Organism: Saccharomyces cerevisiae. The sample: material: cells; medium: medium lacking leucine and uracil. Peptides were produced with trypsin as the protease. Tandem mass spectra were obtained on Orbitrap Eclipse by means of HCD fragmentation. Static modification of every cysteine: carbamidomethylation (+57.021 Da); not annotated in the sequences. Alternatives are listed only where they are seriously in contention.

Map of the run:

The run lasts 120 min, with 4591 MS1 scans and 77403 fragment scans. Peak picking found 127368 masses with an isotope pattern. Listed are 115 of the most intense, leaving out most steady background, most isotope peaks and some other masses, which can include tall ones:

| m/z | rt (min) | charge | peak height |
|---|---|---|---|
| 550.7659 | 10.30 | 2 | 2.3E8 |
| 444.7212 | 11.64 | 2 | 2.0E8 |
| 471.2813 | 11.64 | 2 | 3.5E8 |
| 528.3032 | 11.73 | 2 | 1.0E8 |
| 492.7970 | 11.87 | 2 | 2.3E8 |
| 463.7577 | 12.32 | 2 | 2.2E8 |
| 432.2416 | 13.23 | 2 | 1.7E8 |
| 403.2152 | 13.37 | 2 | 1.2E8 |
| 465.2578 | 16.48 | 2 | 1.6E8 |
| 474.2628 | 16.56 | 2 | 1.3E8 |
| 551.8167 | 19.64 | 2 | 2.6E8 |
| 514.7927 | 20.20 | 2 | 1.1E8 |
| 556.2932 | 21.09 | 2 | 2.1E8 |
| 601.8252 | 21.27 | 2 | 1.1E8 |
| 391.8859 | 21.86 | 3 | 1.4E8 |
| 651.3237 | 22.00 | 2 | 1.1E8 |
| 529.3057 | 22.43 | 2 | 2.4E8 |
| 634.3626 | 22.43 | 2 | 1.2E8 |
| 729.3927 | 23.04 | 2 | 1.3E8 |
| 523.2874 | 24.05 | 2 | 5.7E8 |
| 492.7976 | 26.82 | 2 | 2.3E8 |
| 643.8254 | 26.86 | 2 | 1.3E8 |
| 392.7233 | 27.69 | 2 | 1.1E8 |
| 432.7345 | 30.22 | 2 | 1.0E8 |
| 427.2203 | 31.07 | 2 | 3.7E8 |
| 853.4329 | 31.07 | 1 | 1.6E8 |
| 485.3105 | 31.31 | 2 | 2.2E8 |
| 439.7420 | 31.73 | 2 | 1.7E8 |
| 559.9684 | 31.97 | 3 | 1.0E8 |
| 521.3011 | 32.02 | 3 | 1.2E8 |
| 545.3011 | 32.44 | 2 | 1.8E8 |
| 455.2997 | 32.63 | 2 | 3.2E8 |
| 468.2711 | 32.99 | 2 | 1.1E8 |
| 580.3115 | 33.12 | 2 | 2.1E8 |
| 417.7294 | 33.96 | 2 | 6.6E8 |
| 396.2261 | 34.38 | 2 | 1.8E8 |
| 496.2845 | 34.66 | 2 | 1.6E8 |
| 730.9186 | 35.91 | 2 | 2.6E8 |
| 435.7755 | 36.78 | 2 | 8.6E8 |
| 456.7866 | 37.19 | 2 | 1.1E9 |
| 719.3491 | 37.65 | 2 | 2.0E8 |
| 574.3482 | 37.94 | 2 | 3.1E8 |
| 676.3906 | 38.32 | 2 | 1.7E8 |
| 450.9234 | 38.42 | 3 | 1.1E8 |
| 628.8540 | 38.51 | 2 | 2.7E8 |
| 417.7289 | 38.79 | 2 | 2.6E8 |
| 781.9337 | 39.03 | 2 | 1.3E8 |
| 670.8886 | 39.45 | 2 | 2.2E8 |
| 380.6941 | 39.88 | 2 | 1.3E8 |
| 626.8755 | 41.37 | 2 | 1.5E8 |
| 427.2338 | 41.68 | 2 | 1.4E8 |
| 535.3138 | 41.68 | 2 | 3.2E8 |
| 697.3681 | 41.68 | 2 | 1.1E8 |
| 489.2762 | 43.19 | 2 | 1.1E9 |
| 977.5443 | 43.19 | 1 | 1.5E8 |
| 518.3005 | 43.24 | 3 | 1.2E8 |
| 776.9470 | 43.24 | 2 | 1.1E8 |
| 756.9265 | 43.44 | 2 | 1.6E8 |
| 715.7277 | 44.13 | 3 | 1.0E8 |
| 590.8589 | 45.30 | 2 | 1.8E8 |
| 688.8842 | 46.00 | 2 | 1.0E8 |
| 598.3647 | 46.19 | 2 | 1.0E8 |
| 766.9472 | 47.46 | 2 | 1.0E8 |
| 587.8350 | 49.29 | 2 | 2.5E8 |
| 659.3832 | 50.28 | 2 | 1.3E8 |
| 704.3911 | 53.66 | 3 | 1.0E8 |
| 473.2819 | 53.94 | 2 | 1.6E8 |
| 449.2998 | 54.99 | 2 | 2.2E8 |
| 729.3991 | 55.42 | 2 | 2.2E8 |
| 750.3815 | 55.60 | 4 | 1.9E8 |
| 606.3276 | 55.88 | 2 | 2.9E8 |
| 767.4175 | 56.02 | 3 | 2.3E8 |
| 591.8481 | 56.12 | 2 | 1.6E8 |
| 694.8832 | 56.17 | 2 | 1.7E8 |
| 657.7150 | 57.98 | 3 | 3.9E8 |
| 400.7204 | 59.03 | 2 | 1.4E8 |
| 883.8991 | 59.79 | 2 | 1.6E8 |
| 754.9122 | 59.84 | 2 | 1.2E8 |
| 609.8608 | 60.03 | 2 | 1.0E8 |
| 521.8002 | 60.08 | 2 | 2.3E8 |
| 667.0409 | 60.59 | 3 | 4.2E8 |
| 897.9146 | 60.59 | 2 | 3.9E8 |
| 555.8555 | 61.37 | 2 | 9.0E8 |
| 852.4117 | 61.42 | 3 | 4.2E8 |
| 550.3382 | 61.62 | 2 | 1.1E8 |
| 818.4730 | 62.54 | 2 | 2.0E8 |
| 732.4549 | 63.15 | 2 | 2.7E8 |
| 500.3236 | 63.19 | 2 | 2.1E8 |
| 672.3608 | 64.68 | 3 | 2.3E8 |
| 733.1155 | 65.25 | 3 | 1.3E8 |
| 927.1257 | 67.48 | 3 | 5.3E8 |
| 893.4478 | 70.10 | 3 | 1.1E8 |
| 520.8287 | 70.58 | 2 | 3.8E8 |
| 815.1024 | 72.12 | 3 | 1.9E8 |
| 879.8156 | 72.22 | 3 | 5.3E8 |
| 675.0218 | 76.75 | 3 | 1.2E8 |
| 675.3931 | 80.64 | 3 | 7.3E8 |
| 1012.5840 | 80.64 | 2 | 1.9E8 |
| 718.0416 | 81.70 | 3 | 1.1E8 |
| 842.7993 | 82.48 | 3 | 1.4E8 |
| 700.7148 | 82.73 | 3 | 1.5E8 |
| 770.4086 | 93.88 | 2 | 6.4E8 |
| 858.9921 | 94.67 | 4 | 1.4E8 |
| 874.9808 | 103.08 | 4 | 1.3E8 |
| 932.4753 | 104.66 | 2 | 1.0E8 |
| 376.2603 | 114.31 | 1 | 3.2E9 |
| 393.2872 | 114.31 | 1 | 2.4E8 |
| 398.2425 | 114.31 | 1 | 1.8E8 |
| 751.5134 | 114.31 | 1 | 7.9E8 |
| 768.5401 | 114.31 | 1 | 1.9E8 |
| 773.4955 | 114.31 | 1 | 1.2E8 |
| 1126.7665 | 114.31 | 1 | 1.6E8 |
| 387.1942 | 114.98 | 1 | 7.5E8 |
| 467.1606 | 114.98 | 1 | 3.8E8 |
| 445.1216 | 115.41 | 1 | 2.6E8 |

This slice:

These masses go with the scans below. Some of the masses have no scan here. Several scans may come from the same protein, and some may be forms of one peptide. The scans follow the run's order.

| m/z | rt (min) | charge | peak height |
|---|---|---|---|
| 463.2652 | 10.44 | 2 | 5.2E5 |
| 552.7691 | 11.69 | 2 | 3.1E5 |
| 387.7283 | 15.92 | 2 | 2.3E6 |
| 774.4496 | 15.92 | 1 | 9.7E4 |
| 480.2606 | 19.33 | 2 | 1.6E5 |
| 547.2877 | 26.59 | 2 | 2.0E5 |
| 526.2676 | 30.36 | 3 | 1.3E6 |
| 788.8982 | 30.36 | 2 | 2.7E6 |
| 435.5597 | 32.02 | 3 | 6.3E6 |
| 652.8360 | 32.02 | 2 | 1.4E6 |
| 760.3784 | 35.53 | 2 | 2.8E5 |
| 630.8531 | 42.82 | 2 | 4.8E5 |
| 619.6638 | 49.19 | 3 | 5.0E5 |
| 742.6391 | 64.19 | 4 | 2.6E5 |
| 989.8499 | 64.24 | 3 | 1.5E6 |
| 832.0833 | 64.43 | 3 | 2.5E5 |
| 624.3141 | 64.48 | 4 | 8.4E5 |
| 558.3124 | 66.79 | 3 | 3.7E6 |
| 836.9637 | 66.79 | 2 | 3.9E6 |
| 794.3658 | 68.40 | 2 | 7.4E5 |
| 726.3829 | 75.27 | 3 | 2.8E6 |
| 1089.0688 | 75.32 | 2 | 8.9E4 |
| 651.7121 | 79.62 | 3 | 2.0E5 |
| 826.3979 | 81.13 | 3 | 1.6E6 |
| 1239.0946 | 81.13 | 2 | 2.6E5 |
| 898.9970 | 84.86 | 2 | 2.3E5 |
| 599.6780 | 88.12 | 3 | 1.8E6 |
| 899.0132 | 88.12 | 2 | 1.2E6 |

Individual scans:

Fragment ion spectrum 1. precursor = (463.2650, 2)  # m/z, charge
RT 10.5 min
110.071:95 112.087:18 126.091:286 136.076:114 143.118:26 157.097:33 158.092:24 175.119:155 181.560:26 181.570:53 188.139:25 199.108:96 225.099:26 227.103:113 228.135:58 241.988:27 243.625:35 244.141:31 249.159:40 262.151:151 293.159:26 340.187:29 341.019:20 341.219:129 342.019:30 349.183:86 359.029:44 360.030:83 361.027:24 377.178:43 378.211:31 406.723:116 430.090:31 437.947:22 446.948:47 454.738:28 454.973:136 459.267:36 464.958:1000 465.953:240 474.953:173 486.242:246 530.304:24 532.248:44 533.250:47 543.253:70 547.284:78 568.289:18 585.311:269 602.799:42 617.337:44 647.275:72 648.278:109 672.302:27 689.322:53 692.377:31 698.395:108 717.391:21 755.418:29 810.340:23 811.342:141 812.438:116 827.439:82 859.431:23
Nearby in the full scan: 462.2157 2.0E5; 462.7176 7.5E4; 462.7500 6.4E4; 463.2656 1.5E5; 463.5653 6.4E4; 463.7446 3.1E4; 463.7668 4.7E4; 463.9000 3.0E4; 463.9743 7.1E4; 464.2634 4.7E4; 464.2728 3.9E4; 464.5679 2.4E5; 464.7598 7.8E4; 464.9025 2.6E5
Identified fragments: 175.119 (y1+) | 262.151 (y2+) | 349.183 (y3+) | 486.242 (y4+) | 243.625 (y4++) | 585.311 (y5+) | 293.159 (y5++) | 755.418 (y6+) | 378.211 (y6++) | 812.438 (y7+) | 406.723 (y7++) | 341.219 (b3+) | 158.092 (y1-NH3+) | 244.141 (y2-H2O+) | 568.289 (y5-NH3+) | 143.118 (a2+) | 110.071 (immonium H) | 112.087 (immonium R-NH3) | 126.091 (immonium K(ac)-NH3)
Proposed peptide: LGK(ac)VHSSR
Estimated probability: 0.99
Source protein: rRNA biogenesis protein RRP5 (RRP5, Q05022)

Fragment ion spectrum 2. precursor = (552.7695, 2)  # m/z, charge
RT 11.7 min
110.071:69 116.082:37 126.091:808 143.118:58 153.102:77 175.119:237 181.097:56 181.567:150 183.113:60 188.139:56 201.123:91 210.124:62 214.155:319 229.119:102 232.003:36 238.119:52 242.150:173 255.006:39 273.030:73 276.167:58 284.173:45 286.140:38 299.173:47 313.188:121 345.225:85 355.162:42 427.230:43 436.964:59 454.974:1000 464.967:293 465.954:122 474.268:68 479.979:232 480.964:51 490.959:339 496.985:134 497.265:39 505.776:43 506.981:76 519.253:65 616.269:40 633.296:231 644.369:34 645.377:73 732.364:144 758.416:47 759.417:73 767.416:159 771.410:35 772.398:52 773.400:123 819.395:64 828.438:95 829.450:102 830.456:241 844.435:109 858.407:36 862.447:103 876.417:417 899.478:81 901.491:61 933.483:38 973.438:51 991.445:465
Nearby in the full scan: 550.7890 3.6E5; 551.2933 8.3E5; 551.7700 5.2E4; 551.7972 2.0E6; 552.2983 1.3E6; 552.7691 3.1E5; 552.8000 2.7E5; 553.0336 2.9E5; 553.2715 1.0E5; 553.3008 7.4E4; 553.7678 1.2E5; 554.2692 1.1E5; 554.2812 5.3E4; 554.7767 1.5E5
Identified fragments: 175.119 (y1+) | 276.167 (y2+) | 519.253 (y4+) | 633.296 (y5+) | 732.364 (y6+) | 819.395 (y7+) | 876.417 (y8+) | 991.445 (y9+) | 229.119 (b2+) | 286.140 (b3+) | 616.269 (y5-NH3+) | 858.407 (y8-H2O+) | 973.438 (y9-H2O+) | 355.162 (b4-H2O+) | 201.123 (a2+)
Proposed peptide: IDGSVNNETR
Estimated probability: 0.99
Source protein: Uncharacterized ATP-dependent helicase IRC5 (IRC5, P43610)

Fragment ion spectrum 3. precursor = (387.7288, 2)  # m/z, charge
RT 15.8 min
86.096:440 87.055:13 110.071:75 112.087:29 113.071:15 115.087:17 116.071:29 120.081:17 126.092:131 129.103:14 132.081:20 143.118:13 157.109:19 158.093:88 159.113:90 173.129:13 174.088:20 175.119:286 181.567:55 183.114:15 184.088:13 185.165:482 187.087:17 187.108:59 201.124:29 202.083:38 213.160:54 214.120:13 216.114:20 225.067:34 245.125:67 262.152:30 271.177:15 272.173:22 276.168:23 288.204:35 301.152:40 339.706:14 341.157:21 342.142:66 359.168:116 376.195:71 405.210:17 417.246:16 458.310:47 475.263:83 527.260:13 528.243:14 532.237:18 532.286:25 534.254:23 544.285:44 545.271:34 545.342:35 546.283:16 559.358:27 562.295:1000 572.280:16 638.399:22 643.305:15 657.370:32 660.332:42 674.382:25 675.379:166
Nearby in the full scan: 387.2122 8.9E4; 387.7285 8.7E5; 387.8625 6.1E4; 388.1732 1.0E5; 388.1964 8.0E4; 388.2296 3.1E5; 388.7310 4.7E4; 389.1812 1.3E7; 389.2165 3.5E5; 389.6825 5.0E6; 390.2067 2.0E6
Identified fragments: 175.119 (y1+) | 262.152 (y2+) | 376.195 (y3+) | 475.263 (y4+) | 562.295 (y5+) | 675.379 (y6+) | 213.160 (b2+) | 157.109 (y1-H2O+) | 158.093 (y1-NH3+) | 245.125 (y2-NH3+) | 359.168 (y3-NH3+) | 544.285 (y5-H2O+) | 545.271 (y5-NH3+) | 657.370 (y6-H2O+) | 185.165 (a2+) | 159.113 (internal SV-CO) | 173.129 (internal IS-CO) | 174.088 (internal NS-CO) | 183.114 (internal IS-H2O) | 187.108 (internal SV) | 201.124 (internal IS) | 202.083 (internal NS) | 214.120 (internal VN) | 301.152 (internal SVN) | 86.096 (immonium L/I) | 87.055 (immonium N) | 112.087 (immonium R-NH3)
Proposed peptide: VISVNSR
Estimated probability: 0.99
Source protein: rRNA biogenesis protein RRP5 (RRP5, Q05022)

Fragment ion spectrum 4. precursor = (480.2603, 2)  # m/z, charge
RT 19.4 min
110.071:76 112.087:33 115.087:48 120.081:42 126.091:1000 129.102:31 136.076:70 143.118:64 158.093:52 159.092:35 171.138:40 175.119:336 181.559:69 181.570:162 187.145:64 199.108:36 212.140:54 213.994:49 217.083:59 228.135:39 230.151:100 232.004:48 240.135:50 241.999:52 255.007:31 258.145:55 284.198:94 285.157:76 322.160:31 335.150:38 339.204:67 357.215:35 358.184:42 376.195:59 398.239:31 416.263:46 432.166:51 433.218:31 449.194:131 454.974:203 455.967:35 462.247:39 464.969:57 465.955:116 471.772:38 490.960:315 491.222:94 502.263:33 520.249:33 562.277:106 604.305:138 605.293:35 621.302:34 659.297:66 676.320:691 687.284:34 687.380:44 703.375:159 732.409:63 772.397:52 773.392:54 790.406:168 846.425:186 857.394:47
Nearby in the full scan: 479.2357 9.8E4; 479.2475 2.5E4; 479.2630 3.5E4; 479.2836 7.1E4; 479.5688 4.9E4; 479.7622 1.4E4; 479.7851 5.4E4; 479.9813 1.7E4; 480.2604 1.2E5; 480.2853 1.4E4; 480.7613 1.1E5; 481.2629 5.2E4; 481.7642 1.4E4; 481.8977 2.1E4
Identified fragments: 175.119 (y1+) | 335.150 (y2+) | 449.194 (y3+) | 562.277 (y4+) | 676.320 (y5+) | 846.425 (y6+) | 284.198 (b2+) | 398.239 (b3+) | 158.093 (y1-NH3+) | 432.166 (y3-NH3+) | 659.297 (y5-NH3+) | 112.087 (immonium R-NH3) | 126.091 (immonium K(ac)-NH3) | 143.118 (immonium K(ac))
Proposed peptide: LK(ac)NINCR
Estimated probability: 0.99
Source protein: Uncharacterized ATP-dependent helicase IRC5 (IRC5, P43610)

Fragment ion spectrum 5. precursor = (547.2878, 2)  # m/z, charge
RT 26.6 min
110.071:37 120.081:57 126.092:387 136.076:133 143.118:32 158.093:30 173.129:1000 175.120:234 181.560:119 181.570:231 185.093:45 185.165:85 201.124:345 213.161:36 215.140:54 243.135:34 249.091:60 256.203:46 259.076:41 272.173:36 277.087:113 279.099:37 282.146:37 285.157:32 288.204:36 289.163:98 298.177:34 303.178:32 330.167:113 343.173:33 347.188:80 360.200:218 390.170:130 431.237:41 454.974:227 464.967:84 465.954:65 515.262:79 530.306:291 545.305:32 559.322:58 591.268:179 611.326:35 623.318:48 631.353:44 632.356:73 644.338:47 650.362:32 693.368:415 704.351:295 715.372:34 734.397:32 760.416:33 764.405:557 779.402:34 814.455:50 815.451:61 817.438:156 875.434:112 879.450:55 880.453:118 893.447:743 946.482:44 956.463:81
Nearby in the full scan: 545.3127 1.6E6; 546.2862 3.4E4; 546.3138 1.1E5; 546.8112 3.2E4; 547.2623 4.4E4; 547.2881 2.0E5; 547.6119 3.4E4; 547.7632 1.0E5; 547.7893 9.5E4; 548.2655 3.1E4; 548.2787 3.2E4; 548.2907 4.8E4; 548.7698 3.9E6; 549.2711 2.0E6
Identified fragments: 175.120 (y1+) | 289.163 (y2+) | 360.200 (y3+) | 530.306 (y4+) | 693.368 (y5+) | 347.188 (y5++) | 764.405 (y6+) | 893.447 (y7+) | 201.124 (b2+) | 330.167 (b3+) | 158.093 (y1-NH3+) | 343.173 (y3-NH3+) | 875.434 (y7-H2O+) | 173.129 (a2+) | 215.140 (internal LE-CO) | 243.135 (internal LE) | 126.092 (immonium K(ac)-NH3) | 136.076 (immonium Y) | 143.118 (immonium K(ac))
Proposed peptide: SLEAYK(ac)ANR
Estimated probability: 0.99
Source protein: Uncharacterized ATP-dependent helicase IRC5 (IRC5, P43610)

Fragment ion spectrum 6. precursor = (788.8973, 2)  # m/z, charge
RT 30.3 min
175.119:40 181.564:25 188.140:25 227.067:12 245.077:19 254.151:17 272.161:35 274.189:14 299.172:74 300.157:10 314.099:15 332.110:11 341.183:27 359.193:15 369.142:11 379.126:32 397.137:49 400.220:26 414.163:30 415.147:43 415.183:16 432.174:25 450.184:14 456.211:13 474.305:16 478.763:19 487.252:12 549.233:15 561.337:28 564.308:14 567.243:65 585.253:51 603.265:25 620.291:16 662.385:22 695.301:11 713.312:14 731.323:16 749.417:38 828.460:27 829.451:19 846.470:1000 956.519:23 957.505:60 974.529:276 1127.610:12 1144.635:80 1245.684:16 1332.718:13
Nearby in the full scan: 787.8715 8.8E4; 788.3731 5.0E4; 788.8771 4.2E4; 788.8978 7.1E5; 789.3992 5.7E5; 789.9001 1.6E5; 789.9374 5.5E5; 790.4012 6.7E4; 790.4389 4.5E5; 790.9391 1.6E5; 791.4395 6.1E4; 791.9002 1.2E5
Identified fragments: 175.119 (y1+) | 274.189 (y2+) | 474.305 (y4+) | 561.337 (y5+) | 662.385 (y6+) | 749.417 (y7+) | 846.470 (y8+) | 974.529 (y9+) | 1144.635 (y10+) | 1245.684 (y11+) | 1332.718 (y12+) | 245.077 (b2+) | 332.110 (b3+) | 603.265 (b5+) | 731.323 (b6+) | 828.460 (y8-H2O+) | 829.451 (y8-NH3+) | 956.519 (y9-H2O+) | 957.505 (y9-NH3+) | 478.763 (y9-H2O++) | 1127.610 (y10-NH3+) | 564.308 (y10-NH3++) | 227.067 (b2-H2O+) | 314.099 (b3-H2O+) | 415.147 (b4-H2O+) | 585.253 (b5-H2O+) | 713.312 (b6-H2O+) | 254.151 (internal TK(ac)-H2O) | 272.161 (internal TK(ac)) | 299.172 (internal K(ac)Q) | 341.183 (internal STK(ac)-H2O) | 359.193 (internal STK(ac)) | 400.220 (internal TK(ac)Q) | 487.252 (internal STK(ac)Q)
Proposed peptide: EDSTK(ac)QPSTSSLVR
Estimated probability: 0.99
Source protein: rRNA biogenesis protein RRP5 (RRP5, Q05022)

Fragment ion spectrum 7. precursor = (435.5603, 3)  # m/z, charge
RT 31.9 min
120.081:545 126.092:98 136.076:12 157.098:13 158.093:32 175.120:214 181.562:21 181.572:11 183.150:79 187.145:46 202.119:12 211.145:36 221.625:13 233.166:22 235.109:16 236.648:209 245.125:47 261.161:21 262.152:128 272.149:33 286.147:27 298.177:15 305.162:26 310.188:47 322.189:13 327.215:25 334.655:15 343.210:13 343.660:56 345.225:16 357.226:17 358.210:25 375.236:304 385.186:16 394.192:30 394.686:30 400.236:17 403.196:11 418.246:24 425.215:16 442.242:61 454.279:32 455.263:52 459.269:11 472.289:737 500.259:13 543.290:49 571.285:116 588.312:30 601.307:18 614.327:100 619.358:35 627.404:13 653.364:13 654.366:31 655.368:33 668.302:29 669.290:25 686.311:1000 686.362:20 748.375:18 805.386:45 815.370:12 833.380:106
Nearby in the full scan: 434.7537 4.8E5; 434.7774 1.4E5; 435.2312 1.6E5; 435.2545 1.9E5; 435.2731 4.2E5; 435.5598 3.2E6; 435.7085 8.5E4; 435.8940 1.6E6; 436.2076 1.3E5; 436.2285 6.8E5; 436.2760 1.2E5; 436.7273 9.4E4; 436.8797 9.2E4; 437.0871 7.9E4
Identified fragments: 175.120 (y1+) | 262.152 (y2+) | 375.236 (y3+) | 472.289 (y4+) | 236.648 (y4++) | 619.358 (y5+) | 327.215 (b2+) | 442.242 (b3+) | 221.625 (b3++) | 571.285 (b4+) | 286.147 (b4++) | 686.311 (b5+) | 343.660 (b5++) | 833.380 (b6+) | 158.093 (y1-NH3+) | 245.125 (y2-NH3+) | 357.226 (y3-H2O+) | 358.210 (y3-NH3+) | 454.279 (y4-H2O+) | 455.263 (y4-NH3+) | 310.188 (b2-NH3+) | 425.215 (b3-NH3+) | 668.302 (b5-H2O+) | 669.290 (b5-NH3+) | 334.655 (b5-H2O++) | 815.370 (b6-H2O+) | 543.290 (a4+) | 805.386 (a6+) | 183.150 (internal PL-CO) | 211.145 (internal PL) | 298.177 (internal PLS) | 120.081 (immonium F) | 126.092 (immonium K(ac)-NH3)
Proposed peptide: K(ac)RDEDFPLSR
Estimated probability: 0.70
Not ruled out: (ac)-KRDEDFPLSR [0.30]
The site of the modification is ambiguous.
Source protein: rRNA biogenesis protein RRP5 (RRP5, Q05022)

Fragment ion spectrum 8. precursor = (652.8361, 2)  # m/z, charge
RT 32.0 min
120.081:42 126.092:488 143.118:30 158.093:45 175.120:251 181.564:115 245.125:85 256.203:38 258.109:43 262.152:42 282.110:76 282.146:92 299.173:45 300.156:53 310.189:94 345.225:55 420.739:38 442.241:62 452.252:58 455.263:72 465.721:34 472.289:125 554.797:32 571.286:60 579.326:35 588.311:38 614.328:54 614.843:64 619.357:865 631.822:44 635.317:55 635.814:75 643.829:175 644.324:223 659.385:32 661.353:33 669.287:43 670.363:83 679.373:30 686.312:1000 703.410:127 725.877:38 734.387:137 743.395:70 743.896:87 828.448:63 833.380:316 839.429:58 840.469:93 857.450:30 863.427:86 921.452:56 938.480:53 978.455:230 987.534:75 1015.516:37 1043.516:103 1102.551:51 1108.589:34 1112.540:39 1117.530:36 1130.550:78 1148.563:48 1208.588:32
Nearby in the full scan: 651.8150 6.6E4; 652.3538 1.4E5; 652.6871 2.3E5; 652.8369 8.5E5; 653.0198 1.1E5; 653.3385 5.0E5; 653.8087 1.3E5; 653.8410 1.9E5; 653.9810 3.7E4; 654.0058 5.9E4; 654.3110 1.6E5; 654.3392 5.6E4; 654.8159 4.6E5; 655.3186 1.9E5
Identified fragments: 175.120 (y1+) | 262.152 (y2+) | 472.289 (y4+) | 619.357 (y5+) | 734.387 (y6+) | 863.427 (y7+) | 978.455 (y8+) | 442.241 (b3+) | 571.286 (b4+) | 686.312 (b5+) | 833.380 (b6+) | 465.721 (b7++) | 1043.516 (b8+) | 1130.550 (b9+) | 158.093 (y1-NH3+) | 245.125 (y2-NH3+) | 455.263 (y4-NH3+) | 1117.530 (y9-NH3+) | 310.189 (b2-NH3+) | 669.287 (b5-NH3+) | 1112.540 (b9-H2O+) | 143.118 (a1+) | 1015.516 (a8+) | 1102.551 (a9+) | 643.829 (prec-H2O++) | 644.324 (prec-NH3++) | 120.081 (immonium F) | 126.092 (immonium K(ac)-NH3)
Proposed peptide: K(ac)RDEDFPLSR
Estimated probability: 0.98
Source protein: rRNA biogenesis protein RRP5 (RRP5, Q05022)

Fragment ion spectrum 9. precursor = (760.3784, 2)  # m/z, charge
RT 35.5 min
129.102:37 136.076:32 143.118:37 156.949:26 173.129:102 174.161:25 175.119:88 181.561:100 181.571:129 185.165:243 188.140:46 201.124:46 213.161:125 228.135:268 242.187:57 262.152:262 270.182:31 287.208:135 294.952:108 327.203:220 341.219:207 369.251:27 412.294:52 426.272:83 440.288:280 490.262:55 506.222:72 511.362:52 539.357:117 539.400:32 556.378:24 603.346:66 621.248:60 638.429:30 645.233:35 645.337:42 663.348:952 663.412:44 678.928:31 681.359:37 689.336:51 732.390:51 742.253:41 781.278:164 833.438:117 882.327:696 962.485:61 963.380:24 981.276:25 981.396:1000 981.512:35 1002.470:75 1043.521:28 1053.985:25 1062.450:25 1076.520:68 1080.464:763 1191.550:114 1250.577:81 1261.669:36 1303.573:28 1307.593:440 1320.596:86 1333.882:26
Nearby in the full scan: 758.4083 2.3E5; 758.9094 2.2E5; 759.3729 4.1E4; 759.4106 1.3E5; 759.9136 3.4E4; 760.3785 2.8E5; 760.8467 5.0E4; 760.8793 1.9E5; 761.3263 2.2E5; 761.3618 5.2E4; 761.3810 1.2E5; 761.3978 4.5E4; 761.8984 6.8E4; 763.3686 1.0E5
Identified fragments: 175.119 (y1+) | 262.152 (y2+) | 506.222 (y4+) | 621.248 (y5+) | 781.278 (y6+) | 882.327 (y7+) | 981.396 (y8+) | 1080.464 (y9+) | 1250.577 (y10+) | 1307.593 (y11+) | 213.161 (b2+) | 270.182 (b3+) | 440.288 (b4+) | 539.357 (b5+) | 638.429 (b6+) | 963.380 (y8-H2O+) | 1062.450 (y9-H2O+) | 185.165 (a2+) | 242.187 (a3+) | 412.294 (a4+) | 511.362 (a5+) | 173.129 (internal VT-CO) | 201.124 (internal VT) | 228.135 (internal GK(ac)) | 327.203 (internal GK(ac)V) | 341.219 (internal LGK(ac)) | 369.251 (internal K(ac)VV) | 426.272 (internal GK(ac)VV) | 143.118 (immonium K(ac))
Proposed peptide: VLGK(ac)VVTCDEDSR
Estimated probability: 0.99
Source protein: rRNA biogenesis protein RRP5 (RRP5, Q05022)

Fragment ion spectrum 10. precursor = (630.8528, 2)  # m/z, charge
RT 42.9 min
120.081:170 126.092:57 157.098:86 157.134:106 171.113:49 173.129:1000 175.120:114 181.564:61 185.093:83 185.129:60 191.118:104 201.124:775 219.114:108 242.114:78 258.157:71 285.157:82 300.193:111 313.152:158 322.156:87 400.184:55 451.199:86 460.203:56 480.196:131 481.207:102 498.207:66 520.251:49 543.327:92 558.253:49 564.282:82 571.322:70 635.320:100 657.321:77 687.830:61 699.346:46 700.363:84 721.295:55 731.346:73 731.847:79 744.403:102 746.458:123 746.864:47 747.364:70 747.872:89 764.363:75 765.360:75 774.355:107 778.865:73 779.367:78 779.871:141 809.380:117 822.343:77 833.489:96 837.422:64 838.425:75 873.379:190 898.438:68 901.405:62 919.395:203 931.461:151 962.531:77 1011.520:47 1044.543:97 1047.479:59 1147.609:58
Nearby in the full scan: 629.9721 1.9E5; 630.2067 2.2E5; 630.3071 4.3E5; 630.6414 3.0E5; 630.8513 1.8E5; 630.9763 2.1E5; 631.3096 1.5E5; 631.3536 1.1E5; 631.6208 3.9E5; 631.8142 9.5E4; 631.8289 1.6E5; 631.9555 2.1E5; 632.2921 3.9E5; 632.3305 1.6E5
Identified fragments: 175.120 (y1+) | 746.458 (y6+) | 833.489 (y7+) | 962.531 (y8+) | 1147.609 (y10+) | 171.113 (b2+)
Proposed peptide: IGQESPVIVYR
Estimated probability: 0.90
Source protein: Uncharacterized ATP-dependent helicase IRC5 (IRC5, P43610)

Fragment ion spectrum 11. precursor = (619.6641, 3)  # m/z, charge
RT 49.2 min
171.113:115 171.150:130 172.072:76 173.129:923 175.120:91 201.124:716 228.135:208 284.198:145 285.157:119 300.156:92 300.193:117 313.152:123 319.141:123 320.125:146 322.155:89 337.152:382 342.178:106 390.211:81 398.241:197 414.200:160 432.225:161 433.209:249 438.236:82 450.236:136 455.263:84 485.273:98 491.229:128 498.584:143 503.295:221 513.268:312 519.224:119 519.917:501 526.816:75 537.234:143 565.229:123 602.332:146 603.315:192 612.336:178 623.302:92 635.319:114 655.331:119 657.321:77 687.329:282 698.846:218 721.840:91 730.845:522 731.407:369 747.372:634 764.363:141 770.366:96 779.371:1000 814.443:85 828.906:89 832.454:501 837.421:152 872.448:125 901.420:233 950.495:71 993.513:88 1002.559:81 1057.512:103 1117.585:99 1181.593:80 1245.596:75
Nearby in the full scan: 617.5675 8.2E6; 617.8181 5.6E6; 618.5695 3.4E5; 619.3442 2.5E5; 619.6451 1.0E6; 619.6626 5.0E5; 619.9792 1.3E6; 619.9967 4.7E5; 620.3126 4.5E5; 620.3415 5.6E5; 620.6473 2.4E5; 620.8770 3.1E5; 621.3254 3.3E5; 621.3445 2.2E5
Identified fragments: 175.120 (y1+) | 390.211 (y3+) | 503.295 (y4+) | 731.407 (y6+) | 832.454 (y7+) | 1002.559 (y8+) | 1117.585 (y9+) | 300.156 (b2+) | 414.200 (b3+) | 513.268 (b4+) | 612.336 (b5+) | 814.443 (y7-H2O+) | 485.273 (a4+)
Proposed peptide: K(ac)ENVVQDK(ac)TIDINTR
Estimated probability: 0.90
Source protein: rRNA biogenesis protein RRP5 (RRP5, Q05022)

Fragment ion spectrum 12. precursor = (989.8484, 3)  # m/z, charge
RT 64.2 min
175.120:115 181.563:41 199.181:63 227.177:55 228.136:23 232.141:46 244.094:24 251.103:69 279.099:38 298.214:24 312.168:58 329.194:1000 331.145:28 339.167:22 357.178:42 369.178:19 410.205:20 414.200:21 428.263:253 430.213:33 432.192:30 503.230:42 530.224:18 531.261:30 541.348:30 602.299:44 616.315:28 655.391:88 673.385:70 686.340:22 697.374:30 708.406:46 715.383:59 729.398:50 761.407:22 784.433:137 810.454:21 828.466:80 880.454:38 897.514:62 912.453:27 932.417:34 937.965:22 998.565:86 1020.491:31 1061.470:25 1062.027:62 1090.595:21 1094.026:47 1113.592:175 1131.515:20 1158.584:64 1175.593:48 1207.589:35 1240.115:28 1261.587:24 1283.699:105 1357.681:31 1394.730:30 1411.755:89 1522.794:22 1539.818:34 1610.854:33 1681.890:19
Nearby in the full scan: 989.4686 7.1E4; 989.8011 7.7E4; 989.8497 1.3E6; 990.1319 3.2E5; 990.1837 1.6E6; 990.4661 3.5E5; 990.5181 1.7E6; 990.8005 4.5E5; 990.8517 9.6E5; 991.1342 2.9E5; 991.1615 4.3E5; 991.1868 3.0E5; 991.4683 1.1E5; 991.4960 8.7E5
Identified fragments: 175.120 (y1+) | 232.141 (y2+) | 329.194 (y3+) | 428.263 (y4+) | 541.348 (y5+) | 655.391 (y6+) | 784.433 (y7+) | 897.514 (y8+) | 998.565 (y9+) | 1113.592 (y10+) | 1283.699 (y11+) | 1411.755 (y12+) | 1539.818 (y13+) | 1610.854 (y14+) | 1681.890 (y15+) | 227.177 (b2+) | 298.214 (b3+) | 729.398 (b6+) | 828.466 (b7+) | 1158.584 (b10+) | 1357.681 (b12+) | 312.168 (y3-NH3+) | 1394.730 (y12-NH3+) | 697.374 (y12-H2O++) | 1522.794 (y13-NH3+) | 761.407 (y13-H2O++) | 1062.027 (y19-NH3++) | 810.454 (b7-H2O+) | 199.181 (a2+) | 228.136 (internal NI) | 244.094 (internal NE) | 331.145 (internal CK(ac)) | 339.167 (internal IEN-H2O) | 357.178 (internal IEN) | 414.200 (internal QK(ac)D) | 430.213 (internal CK(ac)V) | 432.192 (internal TCK(ac)) | 503.230 (internal ATCK(ac)) | 531.261 (internal TCK(ac)V)
Proposed peptide: IIATCK(ac)VSNEQAAQQK(ac)DTIENIVPGR
Estimated probability: 0.90
Source protein: rRNA biogenesis protein RRP5 (RRP5, Q05022)

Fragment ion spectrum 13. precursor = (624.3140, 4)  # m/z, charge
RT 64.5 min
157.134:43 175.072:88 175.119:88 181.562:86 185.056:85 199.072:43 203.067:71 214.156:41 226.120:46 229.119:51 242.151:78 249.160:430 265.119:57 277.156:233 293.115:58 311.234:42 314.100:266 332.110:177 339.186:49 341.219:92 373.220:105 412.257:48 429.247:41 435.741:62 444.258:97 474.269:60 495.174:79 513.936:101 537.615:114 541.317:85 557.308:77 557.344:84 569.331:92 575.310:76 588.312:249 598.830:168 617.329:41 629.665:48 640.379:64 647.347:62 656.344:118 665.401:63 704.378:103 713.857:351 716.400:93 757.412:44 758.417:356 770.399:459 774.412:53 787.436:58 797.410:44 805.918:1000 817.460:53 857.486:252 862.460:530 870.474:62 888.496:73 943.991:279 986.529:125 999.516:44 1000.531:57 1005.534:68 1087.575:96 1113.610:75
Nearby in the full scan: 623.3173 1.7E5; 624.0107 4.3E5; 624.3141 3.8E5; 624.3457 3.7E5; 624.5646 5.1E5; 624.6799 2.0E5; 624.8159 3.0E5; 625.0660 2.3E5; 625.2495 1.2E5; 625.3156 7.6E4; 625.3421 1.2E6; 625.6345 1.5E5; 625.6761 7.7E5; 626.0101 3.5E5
Identified fragments: 175.119 (y1+) | 541.317 (y9++) | 598.830 (y10++) | 656.344 (y11++) | 713.857 (y12++) | 770.399 (y13++) | 513.936 (y13+++) | 805.918 (y14++) | 537.615 (y14+++) | 862.460 (y15++) | 575.310 (y15+++) | 943.991 (y16++) | 629.665 (y16+++) | 1000.531 (y17++) | 203.067 (b2+) | 332.110 (b3+) | 495.174 (b4+) | 797.410 (y14-NH3++) | 185.056 (b2-H2O+) | 314.100 (b3-H2O+) | 175.072 (a2+) | 229.119 (internal LD) | 249.160 (internal YL-CO) | 265.119 (internal EY-CO) | 277.156 (internal YL) | 293.115 (internal EY) | 341.219 (internal LGK(ac))
Proposed peptide: DSEYLYLALDDDRLGK(ac)VHSSR
Estimated probability: 0.99
Source protein: rRNA biogenesis protein RRP5 (RRP5, Q05022)

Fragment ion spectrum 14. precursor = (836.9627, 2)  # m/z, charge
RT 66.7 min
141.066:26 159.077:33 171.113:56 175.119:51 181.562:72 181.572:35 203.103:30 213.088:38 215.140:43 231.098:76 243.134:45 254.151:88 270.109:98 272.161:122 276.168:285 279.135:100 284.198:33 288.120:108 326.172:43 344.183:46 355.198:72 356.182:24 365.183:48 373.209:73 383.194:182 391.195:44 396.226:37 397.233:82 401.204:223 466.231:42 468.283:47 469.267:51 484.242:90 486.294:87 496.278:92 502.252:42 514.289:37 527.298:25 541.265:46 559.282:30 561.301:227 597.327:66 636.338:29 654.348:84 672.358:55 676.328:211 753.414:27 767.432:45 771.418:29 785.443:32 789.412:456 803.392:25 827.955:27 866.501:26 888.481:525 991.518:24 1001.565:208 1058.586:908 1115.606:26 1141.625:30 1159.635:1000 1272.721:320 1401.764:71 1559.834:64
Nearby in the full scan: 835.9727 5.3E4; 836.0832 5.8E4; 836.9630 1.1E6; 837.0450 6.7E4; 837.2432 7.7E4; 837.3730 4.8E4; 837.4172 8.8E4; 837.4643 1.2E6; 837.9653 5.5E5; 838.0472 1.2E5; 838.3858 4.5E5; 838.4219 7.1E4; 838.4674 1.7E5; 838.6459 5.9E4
Identified fragments: 175.119 (y1+) | 276.168 (y2+) | 391.195 (y3+) | 561.301 (y4+) | 676.328 (y5+) | 789.412 (y6+) | 888.481 (y7+) | 1001.565 (y8+) | 1058.586 (y9+) | 1159.635 (y10+) | 1272.721 (y11+) | 1401.764 (y12+) | 1559.834 (y14+) | 171.113 (b2+) | 272.161 (b3+) | 401.204 (b4+) | 514.289 (b5+) | 672.358 (b7+) | 785.443 (b8+) | 1141.625 (y10-H2O+) | 771.418 (y14-H2O++) | 254.151 (b3-H2O+) | 383.194 (b4-H2O+) | 496.278 (b5-H2O+) | 597.327 (b6-H2O+) | 654.348 (b7-H2O+) | 767.432 (b8-H2O+) | 866.501 (b9-H2O+) | 373.209 (a4+) | 486.294 (a5+) | 827.955 (prec-H2O++) | 141.066 (internal GT-H2O) | 159.077 (internal GT) | 203.103 (internal TE-CO) | 213.088 (internal TE-H2O) | 215.140 (internal LT) | 231.098 (internal TE) | 243.134 (internal EL) | 270.109 (internal GTE-H2O) | 288.120 (internal GTE) | 326.172 (internal TEL-H2O) | 344.183 (internal TEL)
Proposed peptide: IGTELTGLVIDK(ac)DTR
Estimated probability: 0.99
Source protein: rRNA biogenesis protein RRP5 (RRP5, Q05022)

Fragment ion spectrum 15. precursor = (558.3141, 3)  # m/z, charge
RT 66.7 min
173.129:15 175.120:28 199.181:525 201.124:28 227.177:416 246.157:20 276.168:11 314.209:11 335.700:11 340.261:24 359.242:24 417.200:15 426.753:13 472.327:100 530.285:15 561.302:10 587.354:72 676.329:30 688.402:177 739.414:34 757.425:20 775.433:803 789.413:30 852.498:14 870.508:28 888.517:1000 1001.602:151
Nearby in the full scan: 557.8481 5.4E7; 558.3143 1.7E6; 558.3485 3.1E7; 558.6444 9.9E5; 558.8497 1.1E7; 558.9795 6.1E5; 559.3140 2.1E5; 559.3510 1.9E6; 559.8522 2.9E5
The same neutral mass as scan 14, at another charge and at about the same time. Recurring here: that scan's y1+, y2+, y4+, y5+ and y6+.
Identified fragments: 175.120 (y1+) | 276.168 (y2+) | 561.302 (y4+) | 676.329 (y5+) | 789.413 (y6+)
Proposed peptide: IGTELTGLVIDK(ac)DTR
Estimated probability: 0.80
Not ruled out: anything else [0.20]
Source protein: rRNA biogenesis protein RRP5 (RRP5, Q05022), if the peptide is right

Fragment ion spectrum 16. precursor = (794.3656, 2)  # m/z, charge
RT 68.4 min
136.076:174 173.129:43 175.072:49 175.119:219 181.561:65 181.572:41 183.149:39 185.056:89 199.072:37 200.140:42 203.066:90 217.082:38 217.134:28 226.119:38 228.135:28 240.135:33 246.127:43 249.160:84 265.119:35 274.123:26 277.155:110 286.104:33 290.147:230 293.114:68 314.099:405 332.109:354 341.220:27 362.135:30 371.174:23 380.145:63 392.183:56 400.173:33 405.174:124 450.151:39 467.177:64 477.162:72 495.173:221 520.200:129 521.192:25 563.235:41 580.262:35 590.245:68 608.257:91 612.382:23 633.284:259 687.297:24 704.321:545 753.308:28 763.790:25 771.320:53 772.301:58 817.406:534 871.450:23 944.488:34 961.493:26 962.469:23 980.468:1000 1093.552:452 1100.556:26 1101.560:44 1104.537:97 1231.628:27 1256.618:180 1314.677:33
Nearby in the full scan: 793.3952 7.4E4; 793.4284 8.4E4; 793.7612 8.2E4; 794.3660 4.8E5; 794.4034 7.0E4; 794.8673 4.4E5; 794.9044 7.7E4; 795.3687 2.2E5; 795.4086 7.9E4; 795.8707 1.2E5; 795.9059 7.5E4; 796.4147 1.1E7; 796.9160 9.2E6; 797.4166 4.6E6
Compared with scan 13, this peptide measures about 906.51 Da lighter. Shared peaks include that scan's b2+, b3+, b4+ and y1+.
Identified fragments: 175.119 (y1+) | 290.147 (y2+) | 405.174 (y3+) | 520.200 (y4+) | 633.284 (y5+) | 704.321 (y6+) | 817.406 (y7+) | 980.468 (y8+) | 1093.552 (y9+) | 1256.618 (y10+) | 203.066 (b2+) | 332.109 (b3+) | 495.173 (b4+) | 608.257 (b5+) | 771.320 (b6+) | 687.297 (y6-NH3+) | 185.056 (b2-H2O+) | 314.099 (b3-H2O+) | 477.162 (b4-H2O+) | 590.245 (b5-H2O+) | 753.308 (b6-H2O+) | 175.072 (a2+) | 467.177 (a4+) | 580.262 (a5+) | 199.072 (internal SE-H2O) | 217.082 (internal SE) | 249.160 (internal YL-CO) | 265.119 (internal EY-CO) | 277.155 (internal YL) | 293.114 (internal EY) | 362.135 (internal SEY-H2O) | 380.145 (internal SEY) | 136.076 (immonium Y)
Proposed peptide: DSEYLYLALDDDR
Estimated probability: 0.99
Source protein: rRNA biogenesis protein RRP5 (RRP5, Q05022)

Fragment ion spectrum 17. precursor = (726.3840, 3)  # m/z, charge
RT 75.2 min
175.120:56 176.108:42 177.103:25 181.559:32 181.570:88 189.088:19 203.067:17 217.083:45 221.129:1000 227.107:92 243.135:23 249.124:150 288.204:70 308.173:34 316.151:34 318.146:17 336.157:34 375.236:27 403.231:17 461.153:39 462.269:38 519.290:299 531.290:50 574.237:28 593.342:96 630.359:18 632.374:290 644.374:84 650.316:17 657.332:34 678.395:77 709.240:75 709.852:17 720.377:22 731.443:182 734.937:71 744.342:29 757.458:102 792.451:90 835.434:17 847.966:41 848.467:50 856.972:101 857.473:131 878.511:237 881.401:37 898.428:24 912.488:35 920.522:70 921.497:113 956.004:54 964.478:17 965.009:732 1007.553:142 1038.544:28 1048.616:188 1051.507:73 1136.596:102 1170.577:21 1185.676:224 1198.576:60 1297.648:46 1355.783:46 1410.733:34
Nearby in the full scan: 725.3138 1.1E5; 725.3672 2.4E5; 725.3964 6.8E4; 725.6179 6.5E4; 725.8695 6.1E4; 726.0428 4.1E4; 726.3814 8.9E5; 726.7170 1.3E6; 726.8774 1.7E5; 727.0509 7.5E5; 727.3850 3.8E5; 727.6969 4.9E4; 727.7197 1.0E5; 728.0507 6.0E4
Identified fragments: 175.120 (y1+) | 288.204 (y2+) | 375.236 (y3+) | 462.269 (y4+) | 519.290 (y5+) | 632.374 (y6+) | 731.443 (y7+) | 878.511 (y8+) | 1048.616 (y9+) | 1185.676 (y10+) | 593.342 (y10++) | 1355.783 (y11+) | 678.395 (y11++) | 734.937 (y12++) | 792.451 (y13++) | 856.972 (y14++) | 921.497 (y15++) | 965.009 (y16++) | 1038.544 (y17++) | 249.124 (b2+) | 336.157 (b3+) | 650.316 (b10++) | 847.966 (y14-H2O++) | 912.488 (y15-H2O++) | 956.004 (y16-H2O++) | 318.146 (b3-H2O+) | 221.129 (a2+) | 720.377 (prec-H2O+++) | 189.088 (internal SE-CO) | 217.083 (internal SE) | 308.173 (internal K(ac)H) | 461.153 (internal SEED) | 848.467 (y14-H2O++ isotope) | 857.473 (y14++ isotope)
Proposed peptide: TFSEEDLK(ac)HK(ac)FVIGSSIR
Estimated probability: 0.90
Source protein: rRNA biogenesis protein RRP5 (RRP5, Q05022)

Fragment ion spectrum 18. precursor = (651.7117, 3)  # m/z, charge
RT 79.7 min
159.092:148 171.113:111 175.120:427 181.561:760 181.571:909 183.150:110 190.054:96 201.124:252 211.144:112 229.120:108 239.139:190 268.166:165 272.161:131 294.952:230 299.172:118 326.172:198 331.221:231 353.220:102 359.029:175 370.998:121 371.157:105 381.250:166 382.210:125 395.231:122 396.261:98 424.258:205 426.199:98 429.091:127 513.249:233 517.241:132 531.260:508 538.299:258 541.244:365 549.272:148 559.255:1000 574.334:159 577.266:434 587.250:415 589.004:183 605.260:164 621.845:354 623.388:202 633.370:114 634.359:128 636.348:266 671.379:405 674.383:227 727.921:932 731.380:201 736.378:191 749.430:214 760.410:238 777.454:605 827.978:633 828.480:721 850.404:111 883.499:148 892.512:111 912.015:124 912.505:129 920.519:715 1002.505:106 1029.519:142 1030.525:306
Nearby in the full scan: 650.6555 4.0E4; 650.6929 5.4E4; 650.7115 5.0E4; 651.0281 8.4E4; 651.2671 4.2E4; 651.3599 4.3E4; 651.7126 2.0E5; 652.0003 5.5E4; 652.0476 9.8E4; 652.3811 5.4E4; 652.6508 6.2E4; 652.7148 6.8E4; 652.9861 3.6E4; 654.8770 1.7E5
Identified fragments: 175.120 (y1+) | 331.221 (y2+) | 731.380 (y6+) | 621.845 (y10++) | 671.379 (y11++) | 727.921 (y12++) | 777.454 (y13++) | 827.978 (y14++) | 920.519 (y16++) | 171.113 (b2+) | 299.172 (b3+) | 883.499 (y15-NH3++) | 912.015 (y16-NH3++) | 382.210 (b4-H2O+) | 828.480 (y14++ isotope)
Proposed peptide: LGQTVIVK(ac)LLDVDADRR
Estimated probability: 0.99
Source protein: rRNA biogenesis protein RRP5 (RRP5, Q05022)

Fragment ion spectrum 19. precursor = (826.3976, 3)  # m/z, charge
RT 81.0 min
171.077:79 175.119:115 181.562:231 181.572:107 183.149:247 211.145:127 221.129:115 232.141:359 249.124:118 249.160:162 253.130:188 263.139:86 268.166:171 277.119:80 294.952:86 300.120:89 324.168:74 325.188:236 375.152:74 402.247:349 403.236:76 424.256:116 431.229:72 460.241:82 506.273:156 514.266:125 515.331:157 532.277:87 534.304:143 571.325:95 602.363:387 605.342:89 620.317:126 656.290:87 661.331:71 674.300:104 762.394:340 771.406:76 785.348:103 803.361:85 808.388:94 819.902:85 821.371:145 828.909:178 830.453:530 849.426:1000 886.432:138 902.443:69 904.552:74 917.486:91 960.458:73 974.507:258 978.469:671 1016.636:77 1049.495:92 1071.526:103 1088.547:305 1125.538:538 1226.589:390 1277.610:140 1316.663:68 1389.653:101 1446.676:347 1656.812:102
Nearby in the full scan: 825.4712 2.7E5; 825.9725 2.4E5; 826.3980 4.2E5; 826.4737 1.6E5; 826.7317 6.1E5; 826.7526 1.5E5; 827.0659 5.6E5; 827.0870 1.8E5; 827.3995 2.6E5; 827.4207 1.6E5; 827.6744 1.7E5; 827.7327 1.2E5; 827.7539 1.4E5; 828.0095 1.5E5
Identified fragments: 175.119 (y1+) | 232.141 (y2+) | 402.247 (y3+) | 515.331 (y4+) | 602.363 (y5+) | 762.394 (y6+) | 849.426 (y7+) | 978.469 (y8+) | 1125.538 (y9+) | 1226.589 (y10+) | 1389.653 (y11+) | 1446.676 (y12+) | 1656.812 (y14+) | 828.909 (y14++) | 902.443 (y15++) | 375.152 (b4+) | 674.300 (b7+) | 821.371 (b8+) | 960.458 (y8-H2O+) | 819.902 (y14-H2O++) | 1071.526 (y19-H2O++) | 171.077 (b2-H2O+) | 300.120 (b3-H2O+) | 656.290 (b7-H2O+) | 803.361 (b8-H2O+) | 183.149 (internal PI-CO) | 211.145 (internal PI) | 221.129 (internal TF-CO) | 249.124 (internal TF) | 268.166 (internal PIG) | 277.119 (internal FE) | 431.229 (internal PIGY) | 532.277 (internal PIGYT)
Proposed peptide: STEGLDAFPIGYTFESCSIK(ac)GR
Estimated probability: 0.99
Source protein: rRNA biogenesis protein RRP5 (RRP5, Q05022)

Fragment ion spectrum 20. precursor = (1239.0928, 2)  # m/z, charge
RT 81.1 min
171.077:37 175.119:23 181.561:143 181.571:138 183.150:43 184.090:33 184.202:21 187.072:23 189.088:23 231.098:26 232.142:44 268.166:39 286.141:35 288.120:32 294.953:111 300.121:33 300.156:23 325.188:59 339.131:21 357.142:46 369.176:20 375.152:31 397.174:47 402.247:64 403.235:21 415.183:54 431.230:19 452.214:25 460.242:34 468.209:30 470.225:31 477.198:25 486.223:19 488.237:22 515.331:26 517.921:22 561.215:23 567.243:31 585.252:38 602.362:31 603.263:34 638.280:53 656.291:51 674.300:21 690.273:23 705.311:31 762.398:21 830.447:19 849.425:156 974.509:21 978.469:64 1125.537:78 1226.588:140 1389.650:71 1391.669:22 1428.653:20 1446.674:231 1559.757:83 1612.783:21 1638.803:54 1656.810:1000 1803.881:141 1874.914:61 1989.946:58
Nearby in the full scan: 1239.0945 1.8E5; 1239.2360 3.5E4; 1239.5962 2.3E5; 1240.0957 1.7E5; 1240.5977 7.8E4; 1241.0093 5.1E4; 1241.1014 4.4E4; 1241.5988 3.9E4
The same neutral mass as scan 19, in a different charge state and at about the same time. Shared peaks include that scan's y6+, y7+, y8+, y9+, y10+, y11+, y12+ and y14+.
Identified fragments: 175.119 (y1+) | 232.142 (y2+) | 402.247 (y3+) | 515.331 (y4+) | 602.362 (y5+) | 762.398 (y6+) | 849.425 (y7+) | 978.469 (y8+) | 1125.537 (y9+) | 1226.588 (y10+) | 1389.650 (y11+) | 1446.674 (y12+) | 1559.757 (y13+) | 1656.810 (y14+) | 1803.881 (y15+) | 1874.914 (y16+) | 1989.946 (y17+) | 189.088 (b2+) | 375.152 (b4+) | 488.237 (b5+) | 603.263 (b6+) | 674.300 (b7+) | 1428.653 (y12-H2O+) | 1638.803 (y14-H2O+) | 171.077 (b2-H2O+) | 300.121 (b3-H2O+) | 357.142 (b4-H2O+) | 470.225 (b5-H2O+) | 585.252 (b6-H2O+) | 656.291 (b7-H2O+) | 460.242 (a5+) | 187.072 (internal EG) | 231.098 (internal TE) | 268.166 (internal PIG) | 286.141 (internal GLD) | 288.120 (internal TEG) | 300.156 (internal EGL) | 415.183 (internal EGLD) | 431.230 (internal PIGY)
Proposed peptide: STEGLDAFPIGYTFESCSIK(ac)GR
Estimated probability: 0.99
Source protein: rRNA biogenesis protein RRP5 (RRP5, Q05022)

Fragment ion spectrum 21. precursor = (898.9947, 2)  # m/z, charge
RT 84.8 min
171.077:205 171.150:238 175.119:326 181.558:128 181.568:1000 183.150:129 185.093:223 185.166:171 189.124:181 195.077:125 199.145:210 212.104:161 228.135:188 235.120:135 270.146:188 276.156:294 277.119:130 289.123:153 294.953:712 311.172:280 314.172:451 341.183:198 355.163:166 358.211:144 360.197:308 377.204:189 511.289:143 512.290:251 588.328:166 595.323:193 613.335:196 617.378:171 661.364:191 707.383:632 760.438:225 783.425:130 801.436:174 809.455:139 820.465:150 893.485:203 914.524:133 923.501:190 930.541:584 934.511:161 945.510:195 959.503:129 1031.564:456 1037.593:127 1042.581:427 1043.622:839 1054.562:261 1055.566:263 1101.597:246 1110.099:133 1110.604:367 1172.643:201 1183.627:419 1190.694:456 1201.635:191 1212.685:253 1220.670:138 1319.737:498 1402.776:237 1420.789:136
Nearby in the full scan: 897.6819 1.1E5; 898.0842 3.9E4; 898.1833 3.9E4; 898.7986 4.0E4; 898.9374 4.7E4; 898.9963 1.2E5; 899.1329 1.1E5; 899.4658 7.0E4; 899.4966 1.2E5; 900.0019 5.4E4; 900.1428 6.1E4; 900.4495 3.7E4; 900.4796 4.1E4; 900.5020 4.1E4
Identified fragments: 189.124 (y2+) | 276.156 (y3+) | 377.204 (y4+) | 199.145 (b2+) | 314.172 (b3+) | 661.364 (b6+) | 760.438 (b7+) | 930.541 (b8+) | 1043.622 (b9+) | 1190.694 (b10+) | 1319.737 (b11+) | 1420.789 (b12+) | 1402.776 (b12-H2O+) | 171.150 (a2+) | 617.378 (internal PHVK(ac)L)
Proposed peptide: VVDLPHVK(ac)LFETTSGL
Estimated probability: 0.99
Source protein: Uncharacterized ATP-dependent helicase IRC5 (IRC5, P43610)

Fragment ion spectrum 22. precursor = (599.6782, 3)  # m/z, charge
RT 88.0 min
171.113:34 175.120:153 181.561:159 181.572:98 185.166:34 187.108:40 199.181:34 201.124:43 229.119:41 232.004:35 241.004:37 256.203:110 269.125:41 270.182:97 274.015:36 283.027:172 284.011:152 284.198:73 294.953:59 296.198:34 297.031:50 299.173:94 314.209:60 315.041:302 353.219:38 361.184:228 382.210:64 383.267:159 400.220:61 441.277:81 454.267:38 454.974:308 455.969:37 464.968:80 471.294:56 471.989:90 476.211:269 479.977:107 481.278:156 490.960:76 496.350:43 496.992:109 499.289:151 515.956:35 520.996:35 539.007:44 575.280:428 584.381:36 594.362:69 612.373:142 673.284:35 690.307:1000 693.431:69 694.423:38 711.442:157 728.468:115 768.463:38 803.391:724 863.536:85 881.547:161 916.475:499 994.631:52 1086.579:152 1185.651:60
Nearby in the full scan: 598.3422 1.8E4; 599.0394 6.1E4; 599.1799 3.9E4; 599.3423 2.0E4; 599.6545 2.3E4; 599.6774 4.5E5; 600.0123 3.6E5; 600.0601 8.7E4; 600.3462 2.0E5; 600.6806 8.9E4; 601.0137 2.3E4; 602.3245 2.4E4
Relative to scan 18, this peptide measures about 156.10 Da lighter. Shared peaks include that scan's b2+, b3+ and y1+. Shifted by that mass: that scan's y6+ to 575.280 (y5+ here).
Identified fragments: 175.120 (y1+) | 361.184 (y3+) | 476.211 (y4+) | 575.280 (y5+) | 690.307 (y6+) | 803.391 (y7+) | 916.475 (y8+) | 1086.579 (y9+) | 1185.651 (y10+) | 171.113 (b2+) | 299.173 (b3+) | 400.220 (b4+) | 499.289 (b5+) | 612.373 (b6+) | 711.442 (b7+) | 881.547 (b8+) | 441.277 (b8++) | 994.631 (b9+) | 673.284 (y6-NH3+) | 382.210 (b4-H2O+) | 481.278 (b5-H2O+) | 594.362 (b6-H2O+) | 693.431 (b7-H2O+) | 863.536 (b8-H2O+) | 471.294 (a5+) | 584.381 (a6+) | 201.124 (internal TV) | 229.119 (internal LD) | 256.203 (internal K(ac)L-CO) | 270.182 (internal VK(ac)) | 284.198 (internal K(ac)L) | 296.198 (internal TVI-H2O) | 314.209 (internal TVI) | 383.267 (internal IVK(ac)) | 496.350 (internal IVK(ac)L)
Proposed peptide: LGQTVIVK(ac)LLDVDADR
Estimated probability: 0.99
Source protein: rRNA biogenesis protein RRP5 (RRP5, Q05022)

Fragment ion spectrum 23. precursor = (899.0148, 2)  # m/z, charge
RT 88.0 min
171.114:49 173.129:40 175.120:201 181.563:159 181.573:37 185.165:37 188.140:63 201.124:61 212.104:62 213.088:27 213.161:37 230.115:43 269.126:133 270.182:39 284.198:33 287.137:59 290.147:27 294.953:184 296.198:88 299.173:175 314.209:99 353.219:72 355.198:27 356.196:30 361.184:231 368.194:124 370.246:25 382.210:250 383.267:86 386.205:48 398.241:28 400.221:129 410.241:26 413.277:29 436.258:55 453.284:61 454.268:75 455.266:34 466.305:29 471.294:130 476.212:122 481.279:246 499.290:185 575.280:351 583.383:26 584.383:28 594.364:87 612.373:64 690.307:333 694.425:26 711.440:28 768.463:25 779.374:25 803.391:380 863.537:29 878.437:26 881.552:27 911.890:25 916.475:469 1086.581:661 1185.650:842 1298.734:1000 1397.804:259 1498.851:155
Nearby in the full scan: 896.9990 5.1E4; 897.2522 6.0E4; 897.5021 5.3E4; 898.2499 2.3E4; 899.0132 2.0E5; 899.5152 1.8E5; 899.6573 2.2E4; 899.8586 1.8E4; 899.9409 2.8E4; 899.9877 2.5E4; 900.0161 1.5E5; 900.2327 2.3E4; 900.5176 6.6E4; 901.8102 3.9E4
The same neutral mass as scan 22, in a different charge state and at about the same time. The peaks in common include scan 22's y3+, y4+, y5+, y6+, y7+, y8+, y9+ and y10+.
Identified fragments: 175.120 (y1+) | 290.147 (y2+) | 361.184 (y3+) | 476.212 (y4+) | 575.280 (y5+) | 690.307 (y6+) | 803.391 (y7+) | 916.475 (y8+) | 1086.581 (y9+) | 1185.650 (y10+) | 1298.734 (y11+) | 1397.804 (y12+) | 1498.851 (y13+) | 171.114 (b2+) | 299.173 (b3+) | 400.221 (b4+) | 499.290 (b5+) | 612.373 (b6+) | 711.440 (b7+) | 881.552 (b8+) | 382.210 (b4-H2O+) | 481.279 (b5-H2O+) | 594.364 (b6-H2O+) | 863.537 (b8-H2O+) | 471.294 (a5+) | 584.383 (a6+) | 173.129 (internal TV-CO) | 185.165 (internal VI-CO) | 201.124 (internal TV) | 212.104 (internal QT-H2O) | 213.161 (internal VI) | 230.115 (internal QT) | 269.126 (internal GQT-H2O) | 270.182 (internal VK(ac)) | 284.198 (internal K(ac)L) | 287.137 (internal GQT) | 296.198 (internal TVI-H2O) | 314.209 (internal TVI) | 383.267 (internal IVK(ac)) | 386.205 (internal GQTV) | 413.277 (internal TVIV)
Proposed peptide: LGQTVIVK(ac)LLDVDADR
Estimated probability: 0.99
Source protein: rRNA biogenesis protein RRP5 (RRP5, Q05022)

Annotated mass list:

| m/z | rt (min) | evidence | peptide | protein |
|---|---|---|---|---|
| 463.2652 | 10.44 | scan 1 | LGK(ac)VHSSR | RRP5 |
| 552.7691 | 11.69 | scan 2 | IDGSVNNETR | IRC5 |
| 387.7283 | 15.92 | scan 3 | VISVNSR | RRP5 |
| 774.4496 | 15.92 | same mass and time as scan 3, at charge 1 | VISVNSR | RRP5 |
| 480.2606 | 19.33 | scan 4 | LK(ac)NINCR | IRC5 |
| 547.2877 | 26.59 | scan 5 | SLEAYK(ac)ANR | IRC5 |
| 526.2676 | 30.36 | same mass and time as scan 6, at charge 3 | EDSTK(ac)QPSTSSLVR | RRP5 |
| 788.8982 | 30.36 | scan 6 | EDSTK(ac)QPSTSSLVR | RRP5 |
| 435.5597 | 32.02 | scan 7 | K(ac)RDEDFPLSR (site uncertain) | RRP5 |
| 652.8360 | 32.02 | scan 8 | K(ac)RDEDFPLSR | RRP5 |
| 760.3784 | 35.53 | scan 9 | VLGK(ac)VVTCDEDSR | RRP5 |
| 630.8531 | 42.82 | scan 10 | IGQESPVIVYR | IRC5 |
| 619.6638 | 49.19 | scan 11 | K(ac)ENVVQDK(ac)TIDINTR | RRP5 |
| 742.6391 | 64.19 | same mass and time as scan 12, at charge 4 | IIATCK(ac)VSNEQAAQQK(ac)DTIENIVPGR | RRP5 |
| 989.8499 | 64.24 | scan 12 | IIATCK(ac)VSNEQAAQQK(ac)DTIENIVPGR | RRP5 |
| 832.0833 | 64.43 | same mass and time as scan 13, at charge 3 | DSEYLYLALDDDRLGK(ac)VHSSR | RRP5 |
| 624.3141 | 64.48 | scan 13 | DSEYLYLALDDDRLGK(ac)VHSSR | RRP5 |
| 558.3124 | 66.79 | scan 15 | IGTELTGLVIDK(ac)DTR (uncertain) | RRP5, if the peptide is right |
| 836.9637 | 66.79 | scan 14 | IGTELTGLVIDK(ac)DTR | RRP5 |
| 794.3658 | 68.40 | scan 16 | DSEYLYLALDDDR | RRP5 |
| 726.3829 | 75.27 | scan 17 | TFSEEDLK(ac)HK(ac)FVIGSSIR | RRP5 |
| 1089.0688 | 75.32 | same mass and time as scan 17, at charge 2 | TFSEEDLK(ac)HK(ac)FVIGSSIR | RRP5 |
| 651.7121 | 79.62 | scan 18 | LGQTVIVK(ac)LLDVDADRR | RRP5 |
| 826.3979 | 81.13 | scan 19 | STEGLDAFPIGYTFESCSIK(ac)GR | RRP5 |
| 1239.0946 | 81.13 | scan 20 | STEGLDAFPIGYTFESCSIK(ac)GR | RRP5 |
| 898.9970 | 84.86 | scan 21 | VVDLPHVK(ac)LFETTSGL | IRC5 |
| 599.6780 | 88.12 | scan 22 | LGQTVIVK(ac)LLDVDADR | RRP5 |
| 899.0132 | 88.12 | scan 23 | LGQTVIVK(ac)LLDVDADR | RRP5 |

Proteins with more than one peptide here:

- Scans 1, 3, 6, 7, 8, 9, 11, 12, 13, 14, 16, 17, 18, 19, 20, 22 and 23: 14 peptides of rRNA biogenesis protein RRP5 (RRP5, Q05022). These scans cover residues 8-31, 372-389, 422-464, 566-572, 653-669, 671-696, 746-760, 1227-1239 and 1442-1456 of its 1729 residues. Scan 15 may belong here too.
- Scans 2, 4, 5, 10 and 21: 5 peptides of Uncharacterized ATP-dependent helicase IRC5 (IRC5, P43610). These scans cover residues 357-363, 649-658, 716-726 and 829-853 of its 853 residues.